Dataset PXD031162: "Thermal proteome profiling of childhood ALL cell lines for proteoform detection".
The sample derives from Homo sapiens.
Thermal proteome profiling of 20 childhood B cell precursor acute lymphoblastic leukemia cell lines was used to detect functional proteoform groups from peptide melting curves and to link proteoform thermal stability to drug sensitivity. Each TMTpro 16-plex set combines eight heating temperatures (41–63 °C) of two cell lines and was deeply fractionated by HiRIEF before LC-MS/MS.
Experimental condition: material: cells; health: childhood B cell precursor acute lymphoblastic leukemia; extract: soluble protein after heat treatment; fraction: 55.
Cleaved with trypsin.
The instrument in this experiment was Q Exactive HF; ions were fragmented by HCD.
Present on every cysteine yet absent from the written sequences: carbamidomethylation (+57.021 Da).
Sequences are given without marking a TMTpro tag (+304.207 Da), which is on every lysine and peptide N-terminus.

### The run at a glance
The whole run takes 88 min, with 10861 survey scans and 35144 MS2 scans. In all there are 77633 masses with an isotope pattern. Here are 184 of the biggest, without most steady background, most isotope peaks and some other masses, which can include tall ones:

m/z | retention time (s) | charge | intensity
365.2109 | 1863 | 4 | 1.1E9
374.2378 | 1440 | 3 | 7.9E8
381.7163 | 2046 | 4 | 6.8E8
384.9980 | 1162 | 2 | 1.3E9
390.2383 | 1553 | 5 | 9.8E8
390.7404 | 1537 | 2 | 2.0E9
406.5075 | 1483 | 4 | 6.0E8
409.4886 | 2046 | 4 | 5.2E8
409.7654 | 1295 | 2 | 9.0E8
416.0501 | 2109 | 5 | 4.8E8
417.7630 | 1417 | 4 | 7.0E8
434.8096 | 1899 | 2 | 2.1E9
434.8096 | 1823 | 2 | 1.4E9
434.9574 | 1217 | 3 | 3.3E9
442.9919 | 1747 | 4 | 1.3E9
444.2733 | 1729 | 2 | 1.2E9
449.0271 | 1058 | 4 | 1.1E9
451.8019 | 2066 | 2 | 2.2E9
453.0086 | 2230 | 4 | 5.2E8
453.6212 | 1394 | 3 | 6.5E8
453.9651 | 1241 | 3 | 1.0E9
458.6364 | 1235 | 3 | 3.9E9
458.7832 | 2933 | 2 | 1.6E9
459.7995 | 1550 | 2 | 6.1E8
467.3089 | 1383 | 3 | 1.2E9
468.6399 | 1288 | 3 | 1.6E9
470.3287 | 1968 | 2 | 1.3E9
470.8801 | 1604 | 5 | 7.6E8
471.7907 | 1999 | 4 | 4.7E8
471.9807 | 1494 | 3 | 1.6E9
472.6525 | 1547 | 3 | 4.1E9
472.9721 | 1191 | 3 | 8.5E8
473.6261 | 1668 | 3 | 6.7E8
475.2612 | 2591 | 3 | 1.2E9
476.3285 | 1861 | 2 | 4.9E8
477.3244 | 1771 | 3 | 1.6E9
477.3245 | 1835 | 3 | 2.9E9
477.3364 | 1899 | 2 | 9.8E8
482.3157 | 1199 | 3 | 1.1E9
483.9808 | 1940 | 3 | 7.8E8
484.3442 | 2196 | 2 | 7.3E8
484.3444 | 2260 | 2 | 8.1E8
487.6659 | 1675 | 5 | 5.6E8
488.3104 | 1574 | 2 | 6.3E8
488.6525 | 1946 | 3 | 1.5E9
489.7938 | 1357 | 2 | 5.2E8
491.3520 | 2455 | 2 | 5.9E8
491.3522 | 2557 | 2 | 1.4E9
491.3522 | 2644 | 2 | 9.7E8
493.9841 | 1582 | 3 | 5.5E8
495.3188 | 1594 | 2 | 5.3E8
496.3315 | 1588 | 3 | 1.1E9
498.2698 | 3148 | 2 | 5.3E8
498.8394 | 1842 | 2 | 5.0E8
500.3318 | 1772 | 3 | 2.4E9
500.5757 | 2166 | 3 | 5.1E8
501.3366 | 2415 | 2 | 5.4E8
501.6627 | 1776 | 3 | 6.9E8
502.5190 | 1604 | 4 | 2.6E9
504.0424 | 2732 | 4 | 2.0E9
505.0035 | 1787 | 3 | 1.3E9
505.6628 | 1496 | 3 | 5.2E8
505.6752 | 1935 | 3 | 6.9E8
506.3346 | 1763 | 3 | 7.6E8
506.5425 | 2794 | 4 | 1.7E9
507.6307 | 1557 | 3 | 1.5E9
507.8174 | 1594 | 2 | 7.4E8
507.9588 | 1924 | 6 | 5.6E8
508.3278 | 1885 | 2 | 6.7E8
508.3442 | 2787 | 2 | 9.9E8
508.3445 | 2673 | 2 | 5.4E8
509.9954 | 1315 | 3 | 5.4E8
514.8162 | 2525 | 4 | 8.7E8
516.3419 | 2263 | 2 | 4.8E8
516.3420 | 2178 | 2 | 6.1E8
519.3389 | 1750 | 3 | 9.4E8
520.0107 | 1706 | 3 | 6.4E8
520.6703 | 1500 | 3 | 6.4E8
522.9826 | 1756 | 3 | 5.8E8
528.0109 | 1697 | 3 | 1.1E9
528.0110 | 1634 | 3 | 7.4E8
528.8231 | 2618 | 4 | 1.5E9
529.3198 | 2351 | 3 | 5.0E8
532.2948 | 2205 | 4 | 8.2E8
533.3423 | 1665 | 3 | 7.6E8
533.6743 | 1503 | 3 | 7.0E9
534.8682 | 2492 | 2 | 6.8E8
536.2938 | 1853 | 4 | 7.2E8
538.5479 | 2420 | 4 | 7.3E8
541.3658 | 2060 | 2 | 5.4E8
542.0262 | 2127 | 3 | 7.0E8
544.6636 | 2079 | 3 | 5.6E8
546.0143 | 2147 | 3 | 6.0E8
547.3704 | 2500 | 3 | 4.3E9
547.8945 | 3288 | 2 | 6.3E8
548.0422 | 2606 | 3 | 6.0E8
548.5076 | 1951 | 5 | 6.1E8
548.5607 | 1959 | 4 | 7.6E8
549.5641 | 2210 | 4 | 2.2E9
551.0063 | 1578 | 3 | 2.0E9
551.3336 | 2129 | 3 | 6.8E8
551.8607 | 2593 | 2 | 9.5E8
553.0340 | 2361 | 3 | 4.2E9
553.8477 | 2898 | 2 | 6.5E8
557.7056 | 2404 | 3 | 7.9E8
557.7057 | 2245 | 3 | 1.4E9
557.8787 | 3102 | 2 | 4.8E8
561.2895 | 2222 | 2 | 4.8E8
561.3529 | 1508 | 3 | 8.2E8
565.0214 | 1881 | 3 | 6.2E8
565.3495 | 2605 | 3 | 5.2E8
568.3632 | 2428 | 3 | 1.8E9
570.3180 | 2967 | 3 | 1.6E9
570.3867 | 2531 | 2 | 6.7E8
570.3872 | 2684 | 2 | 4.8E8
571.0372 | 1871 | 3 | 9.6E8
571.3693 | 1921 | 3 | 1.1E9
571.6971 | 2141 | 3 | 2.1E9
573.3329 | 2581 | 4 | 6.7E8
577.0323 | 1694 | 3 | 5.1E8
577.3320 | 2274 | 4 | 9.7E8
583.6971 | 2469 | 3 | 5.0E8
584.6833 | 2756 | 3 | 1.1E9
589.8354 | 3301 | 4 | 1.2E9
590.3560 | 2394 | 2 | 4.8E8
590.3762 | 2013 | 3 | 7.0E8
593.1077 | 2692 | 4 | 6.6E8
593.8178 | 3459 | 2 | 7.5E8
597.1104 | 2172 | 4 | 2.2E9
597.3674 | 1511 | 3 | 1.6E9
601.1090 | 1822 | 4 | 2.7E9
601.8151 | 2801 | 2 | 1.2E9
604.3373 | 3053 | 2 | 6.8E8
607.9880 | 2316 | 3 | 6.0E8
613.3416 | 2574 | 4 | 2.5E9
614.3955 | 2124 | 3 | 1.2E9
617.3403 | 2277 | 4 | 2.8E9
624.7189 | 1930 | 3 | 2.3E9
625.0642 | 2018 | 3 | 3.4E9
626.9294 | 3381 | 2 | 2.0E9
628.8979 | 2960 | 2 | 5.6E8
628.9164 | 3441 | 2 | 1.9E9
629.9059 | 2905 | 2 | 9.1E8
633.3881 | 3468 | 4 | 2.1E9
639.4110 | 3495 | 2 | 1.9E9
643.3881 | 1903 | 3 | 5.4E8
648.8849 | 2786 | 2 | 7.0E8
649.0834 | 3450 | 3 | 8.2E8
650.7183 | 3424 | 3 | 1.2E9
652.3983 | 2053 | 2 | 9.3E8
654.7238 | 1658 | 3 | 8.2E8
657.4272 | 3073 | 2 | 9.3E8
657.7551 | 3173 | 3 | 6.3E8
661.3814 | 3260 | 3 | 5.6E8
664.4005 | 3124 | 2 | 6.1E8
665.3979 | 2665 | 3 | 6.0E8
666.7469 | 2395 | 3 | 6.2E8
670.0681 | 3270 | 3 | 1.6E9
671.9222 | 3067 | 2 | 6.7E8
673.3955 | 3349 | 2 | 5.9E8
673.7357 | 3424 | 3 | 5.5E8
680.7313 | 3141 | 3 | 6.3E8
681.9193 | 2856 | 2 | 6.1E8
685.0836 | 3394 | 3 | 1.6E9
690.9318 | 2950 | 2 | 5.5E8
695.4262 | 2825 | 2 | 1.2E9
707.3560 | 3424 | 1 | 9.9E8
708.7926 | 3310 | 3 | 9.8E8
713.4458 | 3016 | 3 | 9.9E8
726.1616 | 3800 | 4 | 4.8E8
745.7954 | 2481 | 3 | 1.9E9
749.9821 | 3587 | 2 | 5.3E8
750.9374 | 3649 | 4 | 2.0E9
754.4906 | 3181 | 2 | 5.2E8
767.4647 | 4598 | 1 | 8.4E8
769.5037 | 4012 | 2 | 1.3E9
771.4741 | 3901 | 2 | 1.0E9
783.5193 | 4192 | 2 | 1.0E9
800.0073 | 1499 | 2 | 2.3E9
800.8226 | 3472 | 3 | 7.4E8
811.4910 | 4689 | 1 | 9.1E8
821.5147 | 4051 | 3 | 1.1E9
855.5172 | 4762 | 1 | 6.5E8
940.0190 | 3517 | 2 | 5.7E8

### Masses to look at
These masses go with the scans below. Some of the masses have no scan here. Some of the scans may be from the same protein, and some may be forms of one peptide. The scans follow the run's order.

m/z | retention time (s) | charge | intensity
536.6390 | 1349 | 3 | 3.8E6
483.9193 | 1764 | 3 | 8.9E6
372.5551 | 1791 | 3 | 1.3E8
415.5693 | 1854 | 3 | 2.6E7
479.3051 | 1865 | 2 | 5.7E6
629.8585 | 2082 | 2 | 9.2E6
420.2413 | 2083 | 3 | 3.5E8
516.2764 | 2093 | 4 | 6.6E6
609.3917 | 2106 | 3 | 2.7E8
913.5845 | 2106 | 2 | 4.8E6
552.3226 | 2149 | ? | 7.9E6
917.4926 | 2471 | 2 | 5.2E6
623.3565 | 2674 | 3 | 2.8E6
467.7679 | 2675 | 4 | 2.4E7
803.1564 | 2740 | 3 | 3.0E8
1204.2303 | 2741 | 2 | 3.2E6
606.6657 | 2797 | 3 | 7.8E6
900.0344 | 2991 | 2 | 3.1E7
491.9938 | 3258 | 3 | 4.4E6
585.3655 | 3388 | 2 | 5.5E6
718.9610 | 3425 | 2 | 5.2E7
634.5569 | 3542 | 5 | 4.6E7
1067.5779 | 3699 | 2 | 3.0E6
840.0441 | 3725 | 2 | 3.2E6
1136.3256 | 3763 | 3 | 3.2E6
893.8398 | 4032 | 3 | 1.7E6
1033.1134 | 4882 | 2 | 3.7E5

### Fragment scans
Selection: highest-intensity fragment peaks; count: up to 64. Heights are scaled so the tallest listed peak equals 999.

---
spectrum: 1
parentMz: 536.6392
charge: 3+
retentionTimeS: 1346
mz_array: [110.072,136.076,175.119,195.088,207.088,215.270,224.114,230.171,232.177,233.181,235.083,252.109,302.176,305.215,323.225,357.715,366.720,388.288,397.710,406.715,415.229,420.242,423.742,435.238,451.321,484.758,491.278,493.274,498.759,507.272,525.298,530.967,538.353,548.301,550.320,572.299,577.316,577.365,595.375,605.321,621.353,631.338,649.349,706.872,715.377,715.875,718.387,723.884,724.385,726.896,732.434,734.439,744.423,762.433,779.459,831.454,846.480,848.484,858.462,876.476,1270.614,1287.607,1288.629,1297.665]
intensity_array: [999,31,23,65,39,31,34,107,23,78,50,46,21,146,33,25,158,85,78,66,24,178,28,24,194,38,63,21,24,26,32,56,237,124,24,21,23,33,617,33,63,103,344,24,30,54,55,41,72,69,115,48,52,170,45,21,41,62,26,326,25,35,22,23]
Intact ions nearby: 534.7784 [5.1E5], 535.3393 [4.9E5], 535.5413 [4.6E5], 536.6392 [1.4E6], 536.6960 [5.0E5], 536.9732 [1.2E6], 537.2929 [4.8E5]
Peptide candidates:
1. DAGTLNHGSK, probability 99%
Fragment matches:
  451.321 y1
  538.353 y2
  595.375 y3
  732.434 y4
  366.720 y4²⁺
  846.480 y5
  423.742 y5²⁺
  420.242 b1
  491.278 b2
  548.301 b3
  649.349 b4
  762.433 b5
  876.476 b6
  507.272 b7²⁺
  577.365 y3-H2O
  357.715 y4-H2O²⁺
  415.229 y5-NH3²⁺
  631.338 b4-H2O
  744.423 b5-H2O
  858.462 b6-H2O
  498.759 b7-NH3²⁺
  621.353 a4
  734.439 a5
  848.484 a6
  530.967 prec-NH3³⁺
  195.088 HG internal
  224.114 NH-CO internal
  252.109 NH internal
  110.072 imm H
  305.215 intact tag

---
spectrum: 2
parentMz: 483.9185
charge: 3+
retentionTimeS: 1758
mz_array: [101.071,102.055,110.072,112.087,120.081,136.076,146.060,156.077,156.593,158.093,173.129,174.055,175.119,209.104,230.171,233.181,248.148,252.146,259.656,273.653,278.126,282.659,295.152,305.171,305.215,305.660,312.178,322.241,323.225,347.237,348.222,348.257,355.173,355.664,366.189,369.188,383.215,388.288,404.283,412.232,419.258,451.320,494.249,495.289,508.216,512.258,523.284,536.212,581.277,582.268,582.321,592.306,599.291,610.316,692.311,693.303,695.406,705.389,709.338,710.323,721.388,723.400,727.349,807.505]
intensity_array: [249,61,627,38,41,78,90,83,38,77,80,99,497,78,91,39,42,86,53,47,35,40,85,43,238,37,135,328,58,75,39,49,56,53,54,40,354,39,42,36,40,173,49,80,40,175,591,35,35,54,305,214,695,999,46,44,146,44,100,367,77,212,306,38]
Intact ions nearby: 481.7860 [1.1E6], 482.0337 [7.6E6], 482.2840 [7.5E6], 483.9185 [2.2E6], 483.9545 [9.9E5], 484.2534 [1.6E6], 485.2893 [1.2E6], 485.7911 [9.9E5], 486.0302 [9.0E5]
Peptide candidates:
1. W(diox)SLQSEAHR, probability 90%
Fragment matches:
  175.119 y1
  312.178 y2
  156.593 y2²⁺
  383.215 y3
  512.258 y4
  599.291 y5
  727.349 y6
  523.284 b1
  610.316 b2
  723.400 b3
  158.093 y1-NH3
  295.152 y2-NH3
  366.189 y3-NH3
  494.249 y4-H2O
  581.277 y5-H2O
  582.268 y5-NH3
  709.338 y6-H2O
  710.323 y6-NH3
  355.173 y6-H2O²⁺
  355.664 y6-NH3²⁺
  592.306 b2-H2O
  705.389 b3-H2O
  495.289 a1
  582.321 a2
  695.406 a3
  209.104 AH internal
  101.071 imm Q
  102.055 imm E
  110.072 imm H
  112.087 imm R-NH3
  305.215 intact tag

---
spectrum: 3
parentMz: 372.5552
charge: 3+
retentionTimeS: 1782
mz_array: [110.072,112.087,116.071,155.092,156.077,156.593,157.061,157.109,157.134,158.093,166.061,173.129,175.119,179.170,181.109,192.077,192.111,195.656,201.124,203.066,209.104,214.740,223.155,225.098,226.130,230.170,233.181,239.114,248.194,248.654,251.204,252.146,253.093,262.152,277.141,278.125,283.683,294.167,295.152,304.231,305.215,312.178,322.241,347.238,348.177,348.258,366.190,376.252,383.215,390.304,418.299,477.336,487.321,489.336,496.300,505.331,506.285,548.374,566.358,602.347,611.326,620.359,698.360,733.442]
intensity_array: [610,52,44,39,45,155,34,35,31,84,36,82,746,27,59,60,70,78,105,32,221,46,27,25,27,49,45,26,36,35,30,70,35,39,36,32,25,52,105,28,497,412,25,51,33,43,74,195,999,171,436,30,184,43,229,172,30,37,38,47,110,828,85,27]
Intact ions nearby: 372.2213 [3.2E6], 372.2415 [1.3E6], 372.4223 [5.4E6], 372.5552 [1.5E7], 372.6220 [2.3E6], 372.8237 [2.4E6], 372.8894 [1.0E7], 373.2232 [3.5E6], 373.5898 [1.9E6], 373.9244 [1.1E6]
Peptide candidates:
1. LSDIAHR, probability 99%
Fragment matches:
  175.119 y1
  312.178 y2
  156.593 y2²⁺
  383.215 y3
  192.111 y3²⁺
  496.300 y4
  248.654 y4²⁺
  611.326 y5
  698.360 y6
  418.299 b1
  505.331 b2
  620.359 b3
  733.442 b4
  157.109 y1-H2O
  158.093 y1-NH3
  294.167 y2-H2O
  295.152 y2-NH3
  366.190 y3-NH3
  487.321 b2-H2O
  602.347 b3-H2O
  390.304 a1
  477.336 a2
  181.109 AH-CO internal
  203.066 SD internal
  209.104 AH internal
  110.072 imm H
  112.087 imm R-NH3
  305.215 intact tag

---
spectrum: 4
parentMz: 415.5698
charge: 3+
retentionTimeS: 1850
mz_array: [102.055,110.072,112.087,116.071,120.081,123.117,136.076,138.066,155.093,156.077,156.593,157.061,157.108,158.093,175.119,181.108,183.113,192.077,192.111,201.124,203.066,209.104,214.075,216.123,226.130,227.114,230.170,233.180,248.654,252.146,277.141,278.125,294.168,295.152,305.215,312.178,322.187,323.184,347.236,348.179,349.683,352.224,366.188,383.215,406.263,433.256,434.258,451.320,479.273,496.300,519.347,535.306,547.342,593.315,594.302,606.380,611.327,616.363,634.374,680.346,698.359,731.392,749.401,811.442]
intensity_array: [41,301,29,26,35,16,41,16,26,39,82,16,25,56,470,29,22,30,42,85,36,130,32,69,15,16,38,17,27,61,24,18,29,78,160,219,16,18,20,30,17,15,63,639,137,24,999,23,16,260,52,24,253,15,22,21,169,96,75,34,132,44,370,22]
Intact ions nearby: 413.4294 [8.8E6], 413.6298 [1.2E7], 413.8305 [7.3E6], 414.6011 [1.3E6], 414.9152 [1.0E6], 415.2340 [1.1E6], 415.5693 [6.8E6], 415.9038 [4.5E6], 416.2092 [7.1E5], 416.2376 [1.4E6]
Compared with scan 3, the neutral mass is about 129.04 Da heavier. Recurring here: scan 3's y2, y2²⁺, y3, y3²⁺, y4, y4²⁺, y5 and y6. Shifted by that mass: that scan's b1 to 547.342 (b2 here), b2 to 634.374 (b3 here), b3 to 749.401 (b4 here).
Peptide candidates:
1. ELSDIAHR, probability 99%
Fragment matches:
  175.119 y1
  312.178 y2
  156.593 y2²⁺
  383.215 y3
  192.111 y3²⁺
  496.300 y4
  248.654 y4²⁺
  611.327 y5
  698.359 y6
  349.683 y6²⁺
  811.442 y7
  434.258 b1
  547.342 b2
  634.374 b3
  749.401 b4
  157.108 y1-H2O
  158.093 y1-NH3
  294.168 y2-H2O
  295.152 y2-NH3
  366.188 y3-NH3
  479.273 y4-NH3
  593.315 y5-H2O
  594.302 y5-NH3
  680.346 y6-H2O
  616.363 b3-H2O
  731.392 b4-H2O
  406.263 a1
  519.347 a2
  606.380 a3
  181.108 AH-CO internal
  183.113 LS-H2O internal
  201.124 LS internal
  203.066 SD internal
  209.104 AH internal
  322.187 IAH internal
  102.055 imm E
  110.072 imm H
  112.087 imm R-NH3
  305.215 intact tag

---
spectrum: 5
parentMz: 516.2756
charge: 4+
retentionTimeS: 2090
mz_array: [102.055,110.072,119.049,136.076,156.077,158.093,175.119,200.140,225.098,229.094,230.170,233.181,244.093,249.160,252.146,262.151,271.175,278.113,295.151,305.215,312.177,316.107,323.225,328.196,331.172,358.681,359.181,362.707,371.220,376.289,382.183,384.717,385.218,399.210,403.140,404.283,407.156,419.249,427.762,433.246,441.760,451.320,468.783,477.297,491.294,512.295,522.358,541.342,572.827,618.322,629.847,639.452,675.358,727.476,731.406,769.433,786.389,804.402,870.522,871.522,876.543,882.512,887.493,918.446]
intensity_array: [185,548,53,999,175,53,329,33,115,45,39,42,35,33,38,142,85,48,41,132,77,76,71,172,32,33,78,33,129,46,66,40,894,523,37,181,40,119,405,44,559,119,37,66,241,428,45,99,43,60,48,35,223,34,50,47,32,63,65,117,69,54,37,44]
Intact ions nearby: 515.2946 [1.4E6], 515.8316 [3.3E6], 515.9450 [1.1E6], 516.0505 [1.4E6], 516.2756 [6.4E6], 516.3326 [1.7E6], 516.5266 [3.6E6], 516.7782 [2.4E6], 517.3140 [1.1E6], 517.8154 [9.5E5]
Peptide candidates:
1. VHNNIVYNEYISHR, probability 99%
Fragment matches:
  175.119 y1
  312.177 y2
  399.210 y3
  512.295 y4
  675.358 y5
  804.402 y6
  918.446 y7
  404.283 b1
  541.342 b2
  271.175 b2²⁺
  328.196 b3²⁺
  769.433 b4
  385.218 b4²⁺
  882.512 b5
  441.760 b5²⁺
  491.294 b6²⁺
  572.827 b7²⁺
  629.847 b8²⁺
  158.093 y1-NH3
  295.151 y2-NH3
  382.183 y3-NH3
  786.389 y6-H2O
  433.246 b5-NH3²⁺
  376.289 a1
  225.098 SH internal
  229.094 NN internal
  244.093 NE internal
  278.113 YN internal
  407.156 YNE internal
  102.055 imm E
  110.072 imm H
  136.076 imm Y
  305.215 intact tag

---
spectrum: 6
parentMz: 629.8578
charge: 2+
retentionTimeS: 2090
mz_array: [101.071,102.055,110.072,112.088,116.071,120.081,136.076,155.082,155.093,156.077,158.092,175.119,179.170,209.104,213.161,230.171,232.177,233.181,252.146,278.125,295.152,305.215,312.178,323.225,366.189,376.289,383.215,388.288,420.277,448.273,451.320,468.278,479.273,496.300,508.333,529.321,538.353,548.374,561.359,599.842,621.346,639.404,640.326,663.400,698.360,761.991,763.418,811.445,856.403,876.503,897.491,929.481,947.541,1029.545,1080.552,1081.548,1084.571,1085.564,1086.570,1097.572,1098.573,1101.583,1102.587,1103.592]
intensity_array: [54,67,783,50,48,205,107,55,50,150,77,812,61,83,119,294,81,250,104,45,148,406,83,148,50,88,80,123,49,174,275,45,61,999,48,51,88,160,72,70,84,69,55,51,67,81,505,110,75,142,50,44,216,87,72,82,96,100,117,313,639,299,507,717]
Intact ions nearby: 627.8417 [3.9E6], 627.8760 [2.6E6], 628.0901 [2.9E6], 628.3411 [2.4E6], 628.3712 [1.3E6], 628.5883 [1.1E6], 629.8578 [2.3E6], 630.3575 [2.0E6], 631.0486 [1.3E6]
Relative to scan 4, this peptide measures about 14.01 Da heavier. The peaks in common include that scan's y1, y2, y3, y4, y6 and y7. Moved by the same mass: that scan's b1 to 448.273, b2 to 561.359, b4 to 763.418.
Peptide candidates:
1. E(me)LSDIAHR, probability 90%
Fragment matches:
  175.119 y1
  312.178 y2
  383.215 y3
  496.300 y4
  698.360 y6
  811.445 y7
  448.273 b1
  561.359 b2
  763.418 b4
  876.503 b5
  947.541 b6
  158.092 y1-NH3
  295.152 y2-NH3
  366.189 y3-NH3
  479.273 y4-NH3
  420.277 a1
  621.346 prec-NH3²⁺
  110.072 imm H
  112.088 imm R-NH3
  305.215 intact tag

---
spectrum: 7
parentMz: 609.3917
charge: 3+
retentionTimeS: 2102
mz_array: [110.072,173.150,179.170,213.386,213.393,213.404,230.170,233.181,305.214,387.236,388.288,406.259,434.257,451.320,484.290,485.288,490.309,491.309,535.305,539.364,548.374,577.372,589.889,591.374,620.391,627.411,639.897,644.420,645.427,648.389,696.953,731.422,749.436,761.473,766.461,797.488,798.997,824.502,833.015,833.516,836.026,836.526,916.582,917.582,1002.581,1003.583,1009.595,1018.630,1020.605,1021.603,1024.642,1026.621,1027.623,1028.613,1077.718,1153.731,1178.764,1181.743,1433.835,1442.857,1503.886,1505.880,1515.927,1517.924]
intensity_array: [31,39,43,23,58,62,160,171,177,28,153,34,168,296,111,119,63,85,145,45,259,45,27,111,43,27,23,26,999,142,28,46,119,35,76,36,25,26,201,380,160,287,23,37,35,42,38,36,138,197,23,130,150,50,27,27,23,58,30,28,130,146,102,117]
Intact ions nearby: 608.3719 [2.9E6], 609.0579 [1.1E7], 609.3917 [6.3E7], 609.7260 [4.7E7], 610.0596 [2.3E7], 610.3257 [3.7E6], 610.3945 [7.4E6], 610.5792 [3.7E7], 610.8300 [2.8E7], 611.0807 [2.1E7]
Peptide candidates:
1. ETITKPPK, probability 99%
Fragment matches:
  451.320 y1
  548.374 y2
  645.427 y3
  1077.718 y4
  539.364 y4²⁺
  1178.764 y5
  589.889 y5²⁺
  696.953 y7²⁺
  434.257 b1
  535.305 b2
  648.389 b3
  749.436 b4
  1181.743 b5
  591.374 b5²⁺
  639.897 b6²⁺
  627.411 y3-H2O
  731.422 b4-H2O
  406.259 a1
  620.391 a3
  305.214 intact tag

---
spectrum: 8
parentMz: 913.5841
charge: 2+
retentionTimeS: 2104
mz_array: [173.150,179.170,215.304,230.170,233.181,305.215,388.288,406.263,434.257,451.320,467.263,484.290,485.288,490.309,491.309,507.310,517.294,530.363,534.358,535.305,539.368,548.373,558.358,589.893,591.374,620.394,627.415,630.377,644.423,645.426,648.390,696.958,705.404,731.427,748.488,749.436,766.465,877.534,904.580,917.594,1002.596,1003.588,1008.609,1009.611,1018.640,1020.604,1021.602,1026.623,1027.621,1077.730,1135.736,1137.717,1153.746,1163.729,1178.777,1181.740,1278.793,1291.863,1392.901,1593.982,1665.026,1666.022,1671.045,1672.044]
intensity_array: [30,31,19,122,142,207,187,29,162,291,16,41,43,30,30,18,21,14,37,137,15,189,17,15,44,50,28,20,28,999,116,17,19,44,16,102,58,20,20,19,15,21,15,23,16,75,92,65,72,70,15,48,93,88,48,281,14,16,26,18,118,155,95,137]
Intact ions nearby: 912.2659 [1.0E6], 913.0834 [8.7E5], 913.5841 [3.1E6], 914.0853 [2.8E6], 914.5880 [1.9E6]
The same neutral mass as scan 7, in a different charge state and at about the same time. Shared peaks include scan 7's y1, y2, y3, y4, y4²⁺, y5, y5²⁺ and y7²⁺.
Peptide candidates:
1. ETITKPPK, probability 99%
Fragment matches:
  451.320 y1
  548.373 y2
  645.426 y3
  1077.730 y4
  539.368 y4²⁺
  1178.777 y5
  589.893 y5²⁺
  1291.863 y6
  1392.901 y7
  696.958 y7²⁺
  434.257 b1
  535.305 b2
  648.390 b3
  749.436 b4
  1181.740 b5
  591.374 b5²⁺
  1278.793 b6
  530.363 y2-H2O
  627.415 y3-H2O
  517.294 b2-H2O
  630.377 b3-H2O
  731.427 b4-H2O
  1163.729 b5-H2O
  406.263 a1
  507.310 a2
  620.394 a3
  1153.746 a5
  904.580 prec-H2O²⁺
  534.358 TK internal
  748.488 TITK internal
  305.215 intact tag

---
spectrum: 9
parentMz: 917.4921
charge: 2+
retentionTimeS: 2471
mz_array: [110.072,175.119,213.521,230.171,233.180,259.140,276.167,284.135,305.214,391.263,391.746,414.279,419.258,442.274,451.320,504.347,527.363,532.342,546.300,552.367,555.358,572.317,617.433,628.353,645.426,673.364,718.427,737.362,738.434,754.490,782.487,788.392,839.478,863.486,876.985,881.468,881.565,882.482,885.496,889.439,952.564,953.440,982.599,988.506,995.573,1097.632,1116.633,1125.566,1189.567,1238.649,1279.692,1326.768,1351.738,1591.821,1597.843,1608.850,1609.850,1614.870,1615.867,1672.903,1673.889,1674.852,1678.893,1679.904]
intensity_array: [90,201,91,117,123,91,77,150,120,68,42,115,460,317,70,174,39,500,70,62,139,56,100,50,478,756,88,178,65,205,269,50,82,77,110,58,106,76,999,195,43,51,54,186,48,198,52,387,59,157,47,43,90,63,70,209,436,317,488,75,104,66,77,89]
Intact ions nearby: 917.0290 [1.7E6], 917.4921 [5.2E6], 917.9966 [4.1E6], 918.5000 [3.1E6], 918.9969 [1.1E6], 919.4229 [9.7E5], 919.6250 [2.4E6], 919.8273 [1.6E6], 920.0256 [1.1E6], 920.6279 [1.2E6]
Peptide candidates:
1. NLLHVTDTGVGM(ox)TR, probability 99%
Fragment matches:
  175.119 y1
  276.167 y2
  737.362 y7
  953.440 y9
  1189.567 y11
  419.258 b1
  532.342 b2
  645.426 b3
  782.487 b4
  982.599 b6
  1097.632 b7
  628.353 b9²⁺
  259.140 y2-NH3
  572.317 y6-CH4SO
  673.364 y7-CH4SO
  788.392 y8-CH4SO
  889.439 y9-CH4SO
  988.506 y10-CH4SO
  1125.566 y11-CH4SO
  1238.649 y12-CH4SO
  1351.738 y13-CH4SO
  391.263 a1
  504.347 a2
  617.433 a3
  754.490 a4
  885.496 prec-CH4SO²⁺
  110.072 imm H
  305.214 intact tag

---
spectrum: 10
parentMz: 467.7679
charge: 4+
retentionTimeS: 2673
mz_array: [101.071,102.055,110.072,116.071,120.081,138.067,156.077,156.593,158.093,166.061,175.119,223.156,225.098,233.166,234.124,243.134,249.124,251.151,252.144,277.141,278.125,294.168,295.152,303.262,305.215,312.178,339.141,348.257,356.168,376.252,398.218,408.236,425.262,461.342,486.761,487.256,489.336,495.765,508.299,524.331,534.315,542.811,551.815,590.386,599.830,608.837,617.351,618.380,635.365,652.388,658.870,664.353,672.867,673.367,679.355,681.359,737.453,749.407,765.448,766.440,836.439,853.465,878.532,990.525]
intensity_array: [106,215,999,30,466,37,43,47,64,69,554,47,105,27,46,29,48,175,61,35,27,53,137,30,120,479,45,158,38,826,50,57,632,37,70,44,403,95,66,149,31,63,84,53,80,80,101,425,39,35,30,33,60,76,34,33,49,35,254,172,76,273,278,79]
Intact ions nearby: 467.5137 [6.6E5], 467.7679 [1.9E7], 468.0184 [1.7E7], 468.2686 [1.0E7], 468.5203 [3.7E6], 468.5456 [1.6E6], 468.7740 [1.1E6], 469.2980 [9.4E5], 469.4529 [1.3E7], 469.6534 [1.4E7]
Peptide candidates:
1. ALEFLHSNQVIHR, probability 99%
Fragment matches:
  175.119 y1
  312.178 y2
  156.593 y2²⁺
  425.262 y3
  524.331 y4
  652.388 y5
  766.440 y6
  853.465 y7
  990.525 y8
  495.765 y8²⁺
  376.252 b1
  489.336 b2
  618.380 b3
  765.448 b4
  878.532 b5
  508.299 b6²⁺
  551.815 b7²⁺
  608.837 b8²⁺
  672.867 b9²⁺
  158.093 y1-NH3
  294.168 y2-H2O
  295.152 y2-NH3
  408.236 y3-NH3
  635.365 y5-NH3
  749.407 y6-NH3
  836.439 y7-NH3
  486.761 y8-H2O²⁺
  487.256 y8-NH3²⁺
  681.359 y11-H2O²⁺
  542.811 b7-H2O²⁺
  599.830 b8-H2O²⁺
  664.353 b9-NH3²⁺
  348.257 a1
  461.342 a2
  590.386 a3
  737.453 a4
  223.156 LH-CO internal
  225.098 HS internal
  243.134 LE internal
  251.151 LH internal
  339.141 HSN internal
  398.218 FLH internal
  101.071 imm Q
  102.055 imm E
  110.072 imm H
  120.081 imm F
  305.215 intact tag
  673.367 b9²⁺+i

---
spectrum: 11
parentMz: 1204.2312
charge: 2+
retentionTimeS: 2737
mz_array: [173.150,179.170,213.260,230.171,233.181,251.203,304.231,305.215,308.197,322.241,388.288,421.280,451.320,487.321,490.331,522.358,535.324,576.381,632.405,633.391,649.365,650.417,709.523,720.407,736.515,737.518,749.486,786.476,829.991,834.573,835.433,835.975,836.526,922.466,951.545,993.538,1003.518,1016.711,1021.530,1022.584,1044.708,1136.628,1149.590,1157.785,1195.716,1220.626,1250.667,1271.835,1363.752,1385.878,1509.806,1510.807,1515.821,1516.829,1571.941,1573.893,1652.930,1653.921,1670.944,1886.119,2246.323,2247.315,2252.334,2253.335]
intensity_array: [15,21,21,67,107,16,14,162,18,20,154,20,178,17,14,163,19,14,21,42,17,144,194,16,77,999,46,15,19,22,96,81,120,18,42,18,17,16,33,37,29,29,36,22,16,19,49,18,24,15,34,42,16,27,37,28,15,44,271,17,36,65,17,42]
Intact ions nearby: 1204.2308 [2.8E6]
Peptide candidates:
1. KPPLLNNADSVQAK, probability 99%
Fragment matches:
  451.320 y1
  522.358 y2
  650.417 y3
  749.486 y4
  836.526 y5
  951.545 y6
  1022.584 y7
  1136.628 y8
  1250.667 y9
  1363.752 y10
  1573.893 y12
  1670.944 y13
  835.975 y13²⁺
  737.518 b1
  834.573 b2
  1044.708 b4
  1157.785 b5
  1271.835 b6
  1385.878 b7
  1571.941 b9
  786.476 b9²⁺
  829.991 b10²⁺
  1886.119 b12
  632.405 y3-H2O
  633.391 y3-NH3
  1652.930 y13-H2O
  1653.921 y13-NH3
  709.523 a1
  1016.711 a4
  1195.716 prec-NH3²⁺
  308.197 PPL internal
  421.280 PPLL internal
  535.324 PPLLN internal
  649.365 PPLLNN internal
  305.215 intact tag

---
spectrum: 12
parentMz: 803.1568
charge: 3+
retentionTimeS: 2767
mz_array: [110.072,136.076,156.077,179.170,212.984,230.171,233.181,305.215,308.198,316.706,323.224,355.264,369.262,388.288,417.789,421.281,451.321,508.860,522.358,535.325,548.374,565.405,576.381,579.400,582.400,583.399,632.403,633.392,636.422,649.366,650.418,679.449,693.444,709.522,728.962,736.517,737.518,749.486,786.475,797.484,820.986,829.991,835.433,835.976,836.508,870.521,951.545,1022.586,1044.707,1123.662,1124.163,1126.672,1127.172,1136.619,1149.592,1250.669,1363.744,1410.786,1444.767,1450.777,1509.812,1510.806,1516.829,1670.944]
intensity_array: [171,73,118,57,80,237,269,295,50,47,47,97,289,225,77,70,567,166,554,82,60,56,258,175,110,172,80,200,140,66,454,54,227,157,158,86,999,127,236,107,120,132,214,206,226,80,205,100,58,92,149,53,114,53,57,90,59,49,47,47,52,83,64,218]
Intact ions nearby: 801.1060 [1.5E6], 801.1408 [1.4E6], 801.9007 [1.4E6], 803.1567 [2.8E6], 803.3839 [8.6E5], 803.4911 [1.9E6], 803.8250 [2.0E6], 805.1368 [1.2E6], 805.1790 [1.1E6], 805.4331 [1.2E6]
The same neutral mass as scan 11, in a different charge state. Recurring here: scan 11's y4, y6, y7, y8, y9, y10, y13 and y13²⁺.
Peptide candidates:
1. KPPLLNNADSVQAK, probability 99%
Fragment matches:
  451.321 y1
  522.358 y2
  650.418 y3
  749.486 y4
  951.545 y6
  1022.586 y7
  1136.619 y8
  1250.669 y9
  1363.744 y10
  1670.944 y13
  835.976 y13²⁺
  737.518 b1
  369.262 b1²⁺
  417.789 b2²⁺
  1044.707 b4
  579.400 b5²⁺
  636.422 b6²⁺
  693.444 b7²⁺
  728.962 b8²⁺
  786.475 b9²⁺
  829.991 b10²⁺
  632.403 y3-H2O
  633.392 y3-NH3
  820.986 b10-H2O²⁺
  870.521 b11-H2O²⁺
  709.522 a1
  797.484 prec-NH3³⁺
  308.198 PPL internal
  421.281 PPLL internal
  535.325 PPLLN internal
  649.366 PPLLNN internal
  305.215 intact tag

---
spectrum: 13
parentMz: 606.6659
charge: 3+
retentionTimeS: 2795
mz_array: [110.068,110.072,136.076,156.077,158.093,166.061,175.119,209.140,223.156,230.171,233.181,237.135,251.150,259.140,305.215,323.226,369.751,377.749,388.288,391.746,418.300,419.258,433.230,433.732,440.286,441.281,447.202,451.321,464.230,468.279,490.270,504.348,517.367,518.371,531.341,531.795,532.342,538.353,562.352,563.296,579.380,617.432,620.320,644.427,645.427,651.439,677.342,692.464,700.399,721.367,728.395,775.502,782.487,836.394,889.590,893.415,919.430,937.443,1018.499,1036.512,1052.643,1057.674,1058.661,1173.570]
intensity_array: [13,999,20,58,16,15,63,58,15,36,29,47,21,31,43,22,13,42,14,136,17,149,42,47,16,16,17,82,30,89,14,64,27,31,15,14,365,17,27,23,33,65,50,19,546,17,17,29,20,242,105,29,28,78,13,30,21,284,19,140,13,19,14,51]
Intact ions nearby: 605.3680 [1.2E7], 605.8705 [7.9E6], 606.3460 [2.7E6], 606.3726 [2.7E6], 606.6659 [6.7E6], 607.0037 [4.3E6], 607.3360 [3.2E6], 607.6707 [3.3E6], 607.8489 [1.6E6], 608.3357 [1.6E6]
Compared with scan 9, the neutral mass is about 15.99 Da lighter. Recurring here: scan 9's b1, b2, b3, b4 and y1. Shifted by that mass: that scan's y7 to 721.367, y9 to 937.443, y11 to 1173.570.
Peptide candidates:
1. NLLHVTDTGVGMTR, probability 99%
Fragment matches:
  175.119 y1
  464.230 y4
  563.296 y5
  620.320 y6
  721.367 y7
  836.394 y8
  937.443 y9
  1036.512 y10
  1173.570 y11
  419.258 b1
  532.342 b2
  645.427 b3
  782.487 b4
  391.746 b4²⁺
  441.281 b5²⁺
  158.093 y1-NH3
  259.140 y2-NH3
  447.202 y4-NH3
  919.430 y9-H2O
  1018.499 y10-H2O
  504.348 a2
  617.432 a3
  209.140 HV-CO internal
  223.156 LH-CO internal
  237.135 HV internal
  251.150 LH internal
  110.072 imm H
  305.215 intact tag

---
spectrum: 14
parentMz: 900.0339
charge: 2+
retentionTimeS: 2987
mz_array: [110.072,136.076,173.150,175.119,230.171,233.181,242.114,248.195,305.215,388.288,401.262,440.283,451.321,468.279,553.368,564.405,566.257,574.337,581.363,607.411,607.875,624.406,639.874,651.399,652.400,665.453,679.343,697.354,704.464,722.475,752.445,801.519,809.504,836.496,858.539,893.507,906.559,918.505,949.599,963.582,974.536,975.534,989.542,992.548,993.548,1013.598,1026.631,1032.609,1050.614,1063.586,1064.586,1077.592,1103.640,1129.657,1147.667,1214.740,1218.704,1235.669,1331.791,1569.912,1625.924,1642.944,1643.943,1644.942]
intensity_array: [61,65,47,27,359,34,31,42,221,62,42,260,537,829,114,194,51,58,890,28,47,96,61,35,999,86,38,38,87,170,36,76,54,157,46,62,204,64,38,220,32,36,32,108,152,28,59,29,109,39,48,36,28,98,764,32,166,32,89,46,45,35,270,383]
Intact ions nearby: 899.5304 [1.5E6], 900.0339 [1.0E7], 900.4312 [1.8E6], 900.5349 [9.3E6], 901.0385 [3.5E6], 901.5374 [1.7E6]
Peptide candidates:
1. YLAPSGPSGTLK, probability 99%
Fragment matches:
  451.321 y1
  564.405 y2
  665.453 y3
  722.475 y4
  809.504 y5
  906.559 y6
  963.582 y7
  1050.614 y8
  1147.667 y9
  574.337 y9²⁺
  1218.704 y10
  1331.791 y11
  468.279 b1
  581.363 b2
  652.400 b3
  893.507 b6
  1077.592 b8
  1235.669 b10
  704.464 y4-H2O
  1032.609 y8-H2O
  1129.657 y9-H2O
  440.283 a1
  553.368 a2
  624.406 a3
  242.114 PSG internal
  136.076 imm Y
  305.215 intact tag
Likely interfering peptide: M(ox)EKPPAPPSLPAGPPGVK, charge 3, m/z 900.20; its peaks: y3 607.411, y5 801.519, y6 858.539, b3 1013.598, y8 1026.631

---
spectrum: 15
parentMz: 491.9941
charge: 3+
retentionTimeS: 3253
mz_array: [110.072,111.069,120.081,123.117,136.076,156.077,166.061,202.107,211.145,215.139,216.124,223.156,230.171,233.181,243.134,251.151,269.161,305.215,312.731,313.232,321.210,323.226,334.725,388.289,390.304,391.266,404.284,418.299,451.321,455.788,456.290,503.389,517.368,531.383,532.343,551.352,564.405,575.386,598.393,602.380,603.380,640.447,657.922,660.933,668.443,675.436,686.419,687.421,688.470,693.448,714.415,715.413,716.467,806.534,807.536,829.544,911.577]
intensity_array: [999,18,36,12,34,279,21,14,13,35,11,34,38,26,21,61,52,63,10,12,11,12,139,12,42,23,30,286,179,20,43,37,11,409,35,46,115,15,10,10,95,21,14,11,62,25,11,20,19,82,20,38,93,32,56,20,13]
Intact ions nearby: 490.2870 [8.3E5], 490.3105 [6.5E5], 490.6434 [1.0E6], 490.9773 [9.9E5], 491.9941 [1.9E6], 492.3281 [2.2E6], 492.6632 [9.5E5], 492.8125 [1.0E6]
Peptide candidates: unidentified

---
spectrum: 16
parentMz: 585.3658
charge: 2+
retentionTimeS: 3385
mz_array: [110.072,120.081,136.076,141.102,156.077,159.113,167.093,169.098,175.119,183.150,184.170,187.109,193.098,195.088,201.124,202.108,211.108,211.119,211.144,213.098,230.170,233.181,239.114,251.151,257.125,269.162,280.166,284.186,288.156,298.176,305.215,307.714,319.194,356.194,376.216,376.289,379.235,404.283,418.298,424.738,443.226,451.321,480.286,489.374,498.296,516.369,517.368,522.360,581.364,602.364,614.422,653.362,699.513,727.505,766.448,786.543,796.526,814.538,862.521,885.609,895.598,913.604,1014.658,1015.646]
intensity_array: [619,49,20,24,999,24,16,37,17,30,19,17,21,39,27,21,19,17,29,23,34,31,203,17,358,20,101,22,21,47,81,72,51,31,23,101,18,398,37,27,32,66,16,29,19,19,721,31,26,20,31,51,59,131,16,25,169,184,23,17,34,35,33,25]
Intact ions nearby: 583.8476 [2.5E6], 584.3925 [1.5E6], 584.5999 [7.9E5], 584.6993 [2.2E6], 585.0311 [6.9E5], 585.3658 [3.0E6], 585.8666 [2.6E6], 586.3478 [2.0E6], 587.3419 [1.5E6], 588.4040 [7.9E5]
Peptide candidates:
1. VLPLSVTH, probability 99%
Fragment matches:
  156.077 y1
  257.125 y2
  356.194 y3
  443.226 y4
  653.362 y6
  766.448 y7
  404.283 b1
  517.368 b2
  614.422 b3
  727.505 b4
  814.538 b5
  913.604 b6
  1014.658 b7
  239.114 y2-H2O
  796.526 b5-H2O
  895.598 b6-H2O
  376.289 a1
  489.374 a2
  699.513 a4
  786.543 a5
  885.609 a6
  159.113 SV-CO internal
  169.098 SV-H2O internal
  183.150 LP-CO internal
  187.109 SV internal
  201.124 LS internal
  211.144 LP internal
  280.166 PLS-H2O internal
  288.156 SVT internal
  298.176 PLS internal
  498.296 PLSVT internal
  110.072 imm H
  305.215 intact tag

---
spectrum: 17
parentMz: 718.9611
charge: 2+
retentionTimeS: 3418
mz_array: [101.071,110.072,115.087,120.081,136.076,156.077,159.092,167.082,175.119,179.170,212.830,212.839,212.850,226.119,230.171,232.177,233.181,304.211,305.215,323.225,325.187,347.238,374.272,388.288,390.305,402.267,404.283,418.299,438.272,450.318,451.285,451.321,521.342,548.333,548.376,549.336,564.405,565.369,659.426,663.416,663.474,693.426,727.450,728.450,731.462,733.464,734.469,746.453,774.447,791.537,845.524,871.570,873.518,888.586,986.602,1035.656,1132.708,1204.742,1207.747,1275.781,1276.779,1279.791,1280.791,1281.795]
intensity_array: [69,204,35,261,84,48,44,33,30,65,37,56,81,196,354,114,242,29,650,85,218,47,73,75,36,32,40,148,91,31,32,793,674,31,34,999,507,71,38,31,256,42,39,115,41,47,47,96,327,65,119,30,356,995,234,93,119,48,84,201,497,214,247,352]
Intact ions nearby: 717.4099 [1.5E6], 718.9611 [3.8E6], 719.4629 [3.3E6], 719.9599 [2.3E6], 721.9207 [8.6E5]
Peptide candidates:
1. PFPQVIK, probability 99%
Fragment matches:
  451.321 y1
  564.405 y2
  663.474 y3
  791.537 y4
  888.586 y5
  1035.656 y6
  402.267 b1
  549.336 b2
  774.447 b4
  873.518 b5
  986.602 b6
  374.272 a1
  521.342 a2
  746.453 a4
  845.524 a5
  226.119 PQ internal
  325.187 PQV internal
  438.272 PQVI internal
  101.071 imm Q
  120.081 imm F
  305.215 intact tag

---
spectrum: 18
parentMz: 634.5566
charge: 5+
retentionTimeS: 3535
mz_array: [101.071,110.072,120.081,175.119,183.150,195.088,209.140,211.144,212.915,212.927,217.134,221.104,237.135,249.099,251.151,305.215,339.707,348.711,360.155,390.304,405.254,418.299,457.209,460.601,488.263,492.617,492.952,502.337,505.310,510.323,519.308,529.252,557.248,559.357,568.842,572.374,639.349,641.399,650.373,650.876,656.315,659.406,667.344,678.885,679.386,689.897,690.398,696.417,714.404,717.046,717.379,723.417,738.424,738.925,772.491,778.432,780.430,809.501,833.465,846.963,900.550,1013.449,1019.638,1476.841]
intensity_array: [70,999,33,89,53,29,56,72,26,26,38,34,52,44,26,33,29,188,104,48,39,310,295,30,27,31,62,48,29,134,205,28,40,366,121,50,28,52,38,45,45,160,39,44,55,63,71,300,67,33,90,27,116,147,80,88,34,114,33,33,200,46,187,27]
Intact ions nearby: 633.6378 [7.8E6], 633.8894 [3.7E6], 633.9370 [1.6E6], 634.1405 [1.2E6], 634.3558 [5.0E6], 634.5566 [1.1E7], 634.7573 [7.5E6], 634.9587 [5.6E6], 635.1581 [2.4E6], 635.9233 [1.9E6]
Peptide candidates:
1. LPGSIQHVYGAQHPPFDPLLHGTLLR at M+1, probability 99%
Fragment matches:
  175.119 y1
  502.337 y4
  559.357 y5
  696.417 y6
  348.711 y6²⁺
  809.501 y7
  405.254 y7²⁺
  1019.638 y9
  510.323 y9²⁺
  689.897 y12²⁺
  738.424 y13²⁺
  492.617 y13³⁺
  418.299 b1
  572.374 b3
  659.406 b4
  772.491 b5
  900.550 b6
  519.308 b7²⁺
  568.842 b8²⁺
  650.373 b9²⁺
  678.885 b10²⁺
  714.404 b11²⁺
  778.432 b12²⁺
  846.963 b13²⁺
  717.046 b17³⁺
  679.386 y6-NH3
  339.707 y6-H2O²⁺
  641.399 b4-H2O
  390.304 a1
  183.150 PL-CO internal
  195.088 HG internal
  209.140 HV-CO internal
  211.144 PL internal
  237.135 HV internal
  251.151 LH internal
  360.155 PFD internal
  457.209 PPFD internal
  667.344 PPFDPL internal
  101.071 imm Q
  110.072 imm H
  120.081 imm F
  305.215 intact tag
  492.952 y13³⁺+i
  650.876 b9²⁺+i
  690.398 y12²⁺+i
  717.379 b17³⁺+i
  738.925 y13²⁺+i

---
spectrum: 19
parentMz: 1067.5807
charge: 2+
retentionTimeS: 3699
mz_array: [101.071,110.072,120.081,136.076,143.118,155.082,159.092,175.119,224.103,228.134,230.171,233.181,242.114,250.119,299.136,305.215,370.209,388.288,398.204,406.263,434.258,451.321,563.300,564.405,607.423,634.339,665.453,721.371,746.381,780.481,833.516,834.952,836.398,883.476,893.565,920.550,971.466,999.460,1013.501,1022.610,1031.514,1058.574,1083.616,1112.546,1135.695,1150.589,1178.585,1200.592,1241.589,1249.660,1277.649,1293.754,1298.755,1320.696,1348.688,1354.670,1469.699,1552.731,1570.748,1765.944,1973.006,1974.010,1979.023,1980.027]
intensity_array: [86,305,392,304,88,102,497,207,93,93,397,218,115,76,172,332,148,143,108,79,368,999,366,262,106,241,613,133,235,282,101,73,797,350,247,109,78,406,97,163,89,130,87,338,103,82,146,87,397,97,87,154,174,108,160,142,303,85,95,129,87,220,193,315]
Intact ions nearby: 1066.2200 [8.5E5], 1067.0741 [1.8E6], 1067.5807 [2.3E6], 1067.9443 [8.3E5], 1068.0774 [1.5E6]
Peptide candidates:
1. EEASDYLELDTIK, probability 99%
Fragment matches:
  451.321 y1
  564.405 y2
  665.453 y3
  780.481 y4
  893.565 y5
  1022.610 y6
  1135.695 y7
  1298.755 y8
  434.258 b1
  563.300 b2
  634.339 b3
  721.371 b4
  836.398 b5
  999.460 b6
  1112.546 b7
  1241.589 b8
  1354.670 b9
  1469.699 b10
  1570.748 b11
  1552.731 b11-H2O
  406.263 a1
  971.466 a6
  1058.574 prec-H2O²⁺
  136.076 imm Y
  305.215 intact tag

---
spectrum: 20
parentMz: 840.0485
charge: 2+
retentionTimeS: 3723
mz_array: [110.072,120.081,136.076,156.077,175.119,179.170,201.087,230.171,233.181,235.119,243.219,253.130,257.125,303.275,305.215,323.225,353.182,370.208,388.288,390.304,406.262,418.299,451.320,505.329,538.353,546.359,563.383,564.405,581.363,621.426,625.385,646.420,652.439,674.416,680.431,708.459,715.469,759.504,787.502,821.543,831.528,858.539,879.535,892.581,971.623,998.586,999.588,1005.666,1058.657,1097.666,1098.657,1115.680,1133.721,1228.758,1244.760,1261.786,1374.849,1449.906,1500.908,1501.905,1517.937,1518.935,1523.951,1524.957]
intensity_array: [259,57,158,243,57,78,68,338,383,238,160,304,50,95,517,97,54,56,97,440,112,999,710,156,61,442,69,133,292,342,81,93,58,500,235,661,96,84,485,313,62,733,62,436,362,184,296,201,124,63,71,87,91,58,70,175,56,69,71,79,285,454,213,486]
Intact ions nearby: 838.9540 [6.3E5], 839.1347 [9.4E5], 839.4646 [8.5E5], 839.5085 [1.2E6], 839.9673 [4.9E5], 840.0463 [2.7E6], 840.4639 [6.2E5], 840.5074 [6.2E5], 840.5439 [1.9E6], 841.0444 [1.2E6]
Peptide candidates:
1. IQQLAISGLK, probability 90%
Fragment matches:
  451.320 y1
  564.405 y2
  621.426 y3
  708.459 y4
  821.543 y5
  892.581 y6
  1005.666 y7
  1133.721 y8
  1261.786 y9
  418.299 b1
  546.359 b2
  674.416 b3
  787.502 b4
  858.539 b5
  971.623 b6
  1058.657 b7
  1115.680 b8
  1228.758 b9
  1244.760 y9-NH3
  1097.666 b8-H2O
  1098.657 b8-NH3
  390.304 a1
  646.420 a3
  759.504 a4
  831.528 prec-NH3²⁺
  257.125 QQ internal
  370.208 QQL internal
  305.215 intact tag

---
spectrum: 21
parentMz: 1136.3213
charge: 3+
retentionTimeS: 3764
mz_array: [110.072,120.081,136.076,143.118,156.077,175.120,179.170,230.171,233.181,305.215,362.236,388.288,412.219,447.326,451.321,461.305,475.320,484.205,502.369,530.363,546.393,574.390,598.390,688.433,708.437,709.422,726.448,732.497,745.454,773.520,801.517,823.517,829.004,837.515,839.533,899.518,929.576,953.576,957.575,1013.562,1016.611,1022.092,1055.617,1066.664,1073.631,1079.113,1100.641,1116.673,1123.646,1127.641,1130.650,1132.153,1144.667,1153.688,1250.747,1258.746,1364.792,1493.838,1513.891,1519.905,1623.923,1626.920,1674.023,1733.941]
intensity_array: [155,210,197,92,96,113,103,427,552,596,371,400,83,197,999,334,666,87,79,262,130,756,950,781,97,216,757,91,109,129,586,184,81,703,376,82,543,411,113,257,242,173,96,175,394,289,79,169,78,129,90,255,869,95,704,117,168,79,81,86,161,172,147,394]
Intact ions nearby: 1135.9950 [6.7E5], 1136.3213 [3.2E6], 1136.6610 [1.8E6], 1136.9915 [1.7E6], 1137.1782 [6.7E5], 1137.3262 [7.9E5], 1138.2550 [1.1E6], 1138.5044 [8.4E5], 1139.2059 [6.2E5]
Peptide candidates:
1. GLVNLQSGAPKPE(me)ENPSLNIQFK, probability 80%
2. GLVNLQSGAPKPEE(me)NPSLNIQFK, probability 5%
Positional isomers that this scan does not fully resolve.
Fragment matches under the best match:
  451.321 y1
  598.390 y2
  726.448 y3
  839.533 y4
  953.576 y5
  1066.664 y6
  1153.688 y7
  1250.747 y8
  1364.792 y9
  1493.838 y10
  1733.941 y12
  1132.153 y14²⁺
  362.236 b1
  475.320 b2
  574.390 b3
  688.433 b4
  801.517 b5
  929.576 b6
  1016.611 b7
  1073.631 b8
  1144.667 b9
  1674.023 b11
  837.515 b11²⁺
  957.575 b13²⁺
  1022.092 b14²⁺
  1079.113 b15²⁺
  1127.641 b16²⁺
  708.437 y3-H2O
  709.422 y3-NH3
  1123.646 y14-NH3²⁺
  1055.617 b8-H2O
  829.004 b11-NH3²⁺
  447.326 a2
  546.393 a3
  773.520 a5
  1116.673 a9
  1130.650 prec-NH3³⁺
  412.219 NPSL internal
  484.205 PE(me)EN internal
  502.369 PK-CO internal
  530.363 PK internal
  899.518 PKPE(me)E internal
  1013.562 PKPE(me)EN internal
  120.081 imm F
  305.215 intact tag

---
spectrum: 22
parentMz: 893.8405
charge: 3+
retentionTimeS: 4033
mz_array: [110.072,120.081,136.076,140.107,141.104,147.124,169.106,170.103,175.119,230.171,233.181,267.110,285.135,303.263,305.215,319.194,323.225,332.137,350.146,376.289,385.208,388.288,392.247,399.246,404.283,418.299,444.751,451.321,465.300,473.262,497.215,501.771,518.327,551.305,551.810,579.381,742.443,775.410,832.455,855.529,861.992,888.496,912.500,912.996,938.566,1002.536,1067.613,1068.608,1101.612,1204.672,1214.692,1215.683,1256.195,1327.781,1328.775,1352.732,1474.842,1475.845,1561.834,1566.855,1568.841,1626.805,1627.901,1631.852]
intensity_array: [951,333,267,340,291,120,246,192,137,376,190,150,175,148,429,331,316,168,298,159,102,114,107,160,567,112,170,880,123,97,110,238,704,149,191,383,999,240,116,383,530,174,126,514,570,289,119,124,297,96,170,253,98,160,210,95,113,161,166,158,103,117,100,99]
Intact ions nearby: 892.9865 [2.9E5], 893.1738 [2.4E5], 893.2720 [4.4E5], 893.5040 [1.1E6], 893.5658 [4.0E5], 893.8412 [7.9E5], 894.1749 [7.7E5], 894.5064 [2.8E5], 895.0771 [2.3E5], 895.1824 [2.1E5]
Peptide candidates: none found

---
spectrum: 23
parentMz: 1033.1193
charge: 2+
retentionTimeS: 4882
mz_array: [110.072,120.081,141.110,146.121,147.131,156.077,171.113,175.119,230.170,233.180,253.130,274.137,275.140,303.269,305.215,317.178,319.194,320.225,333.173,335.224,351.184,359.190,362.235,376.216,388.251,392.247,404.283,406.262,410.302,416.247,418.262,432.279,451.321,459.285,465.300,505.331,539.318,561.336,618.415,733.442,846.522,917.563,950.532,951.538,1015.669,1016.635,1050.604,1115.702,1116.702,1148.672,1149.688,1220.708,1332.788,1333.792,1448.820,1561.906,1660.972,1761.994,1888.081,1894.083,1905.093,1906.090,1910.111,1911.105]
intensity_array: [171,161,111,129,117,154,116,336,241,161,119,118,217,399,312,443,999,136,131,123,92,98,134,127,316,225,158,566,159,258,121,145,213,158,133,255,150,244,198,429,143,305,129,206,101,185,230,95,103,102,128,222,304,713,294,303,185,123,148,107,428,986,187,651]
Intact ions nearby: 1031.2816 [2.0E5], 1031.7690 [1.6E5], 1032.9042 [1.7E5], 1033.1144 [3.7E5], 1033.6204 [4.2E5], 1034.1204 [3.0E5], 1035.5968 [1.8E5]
Peptide candidates:
1. TVLDLAVVLFETATLR, probability 99%
Fragment matches:
  175.119 y1
  561.336 y5
  950.532 y8
  1148.672 y10
  1332.788 y12
  406.262 b1
  505.331 b2
  618.415 b3
  733.442 b4
  846.522 b5
  917.563 b6
  1016.635 b7
  1115.702 b8
  120.081 imm F
  305.215 intact tag
  1116.702 b8+i

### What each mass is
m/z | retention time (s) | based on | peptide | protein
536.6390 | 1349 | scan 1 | DAGTLNHGSK | PAK1
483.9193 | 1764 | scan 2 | W(diox)SLQSEAHR | FSCN1
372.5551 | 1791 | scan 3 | LSDIAHR | ALDOA
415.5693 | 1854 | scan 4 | ELSDIAHR | ALDOA
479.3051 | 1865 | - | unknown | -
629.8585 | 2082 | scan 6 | E(me)LSDIAHR | ALDOA
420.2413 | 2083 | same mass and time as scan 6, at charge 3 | E(me)LSDIAHR | ALDOA
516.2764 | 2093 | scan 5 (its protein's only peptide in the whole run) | VHNNIVYNEYISHR | KIN (rests on one peptide)
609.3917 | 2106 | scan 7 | ETITKPPK | EFL1
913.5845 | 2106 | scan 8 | ETITKPPK | EFL1
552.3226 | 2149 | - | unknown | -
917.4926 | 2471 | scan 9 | NLLHVTDTGVGM(ox)TR | HSP90B1
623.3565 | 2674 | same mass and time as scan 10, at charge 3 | ALEFLHSNQVIHR | PAK1
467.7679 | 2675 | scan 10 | ALEFLHSNQVIHR | PAK1
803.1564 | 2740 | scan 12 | KPPLLNNADSVQAK | PARP1
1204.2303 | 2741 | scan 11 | KPPLLNNADSVQAK | PARP1
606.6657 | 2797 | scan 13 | NLLHVTDTGVGMTR | HSP90B1
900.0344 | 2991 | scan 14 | YLAPSGPSGTLK | FSCN1
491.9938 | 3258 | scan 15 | unknown | -
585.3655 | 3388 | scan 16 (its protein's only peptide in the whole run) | VLPLSVTH | DHRS11 (or a close relative) (rests on one peptide)
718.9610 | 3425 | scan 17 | PFPQVIK | ALDOA
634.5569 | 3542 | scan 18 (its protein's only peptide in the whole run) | LPGSIQHVYGAQHPPFDPLLHGTLLR at M+1 | TBC1D22A (rests on one peptide)
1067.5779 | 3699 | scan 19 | EEASDYLELDTIK | HSP90B1
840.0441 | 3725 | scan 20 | IQQLAISGLK | AP3M1 (or a close relative)
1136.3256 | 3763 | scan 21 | GLVNLQSGAPKPE(me)ENPSLNIQFK (site uncertain) | AP3M1
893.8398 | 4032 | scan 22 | unknown | -
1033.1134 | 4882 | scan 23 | TVLDLAVVLFETATLR | HSP90B1

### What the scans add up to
- Scans 1 and 10: 2 peptides of Serine/threonine-protein kinase PAK 1 (PAK1, Q13153). These scans cover residues 30-39 and 376-388 of its 545 residues.
- Scans 2 and 14: 2 peptides of Fascin (FSCN1, Q16658). These scans cover residues 101-109 and 230-241 of its 493 residues.
- Scans 3, 4, 6 and 17: 3 peptides of Fructose-bisphosphate aldolase A (ALDOA, P04075). These scans cover residues 15-22 and 93-99 of its 364 residues.
- Scans 9, 13, 19 and 23: 3 peptides of Endoplasmin (HSP90B1, P14625). These scans cover residues 143-156, 253-265 and 709-724 of its 803 residues.
- Scans 20 and 21: 2 peptides of AP-3 complex subunit mu-1 (AP3M1, Q9Y2T2). These scans cover residues 356-388 of its 418 residues. 1 of the peptides could also come from a close relative.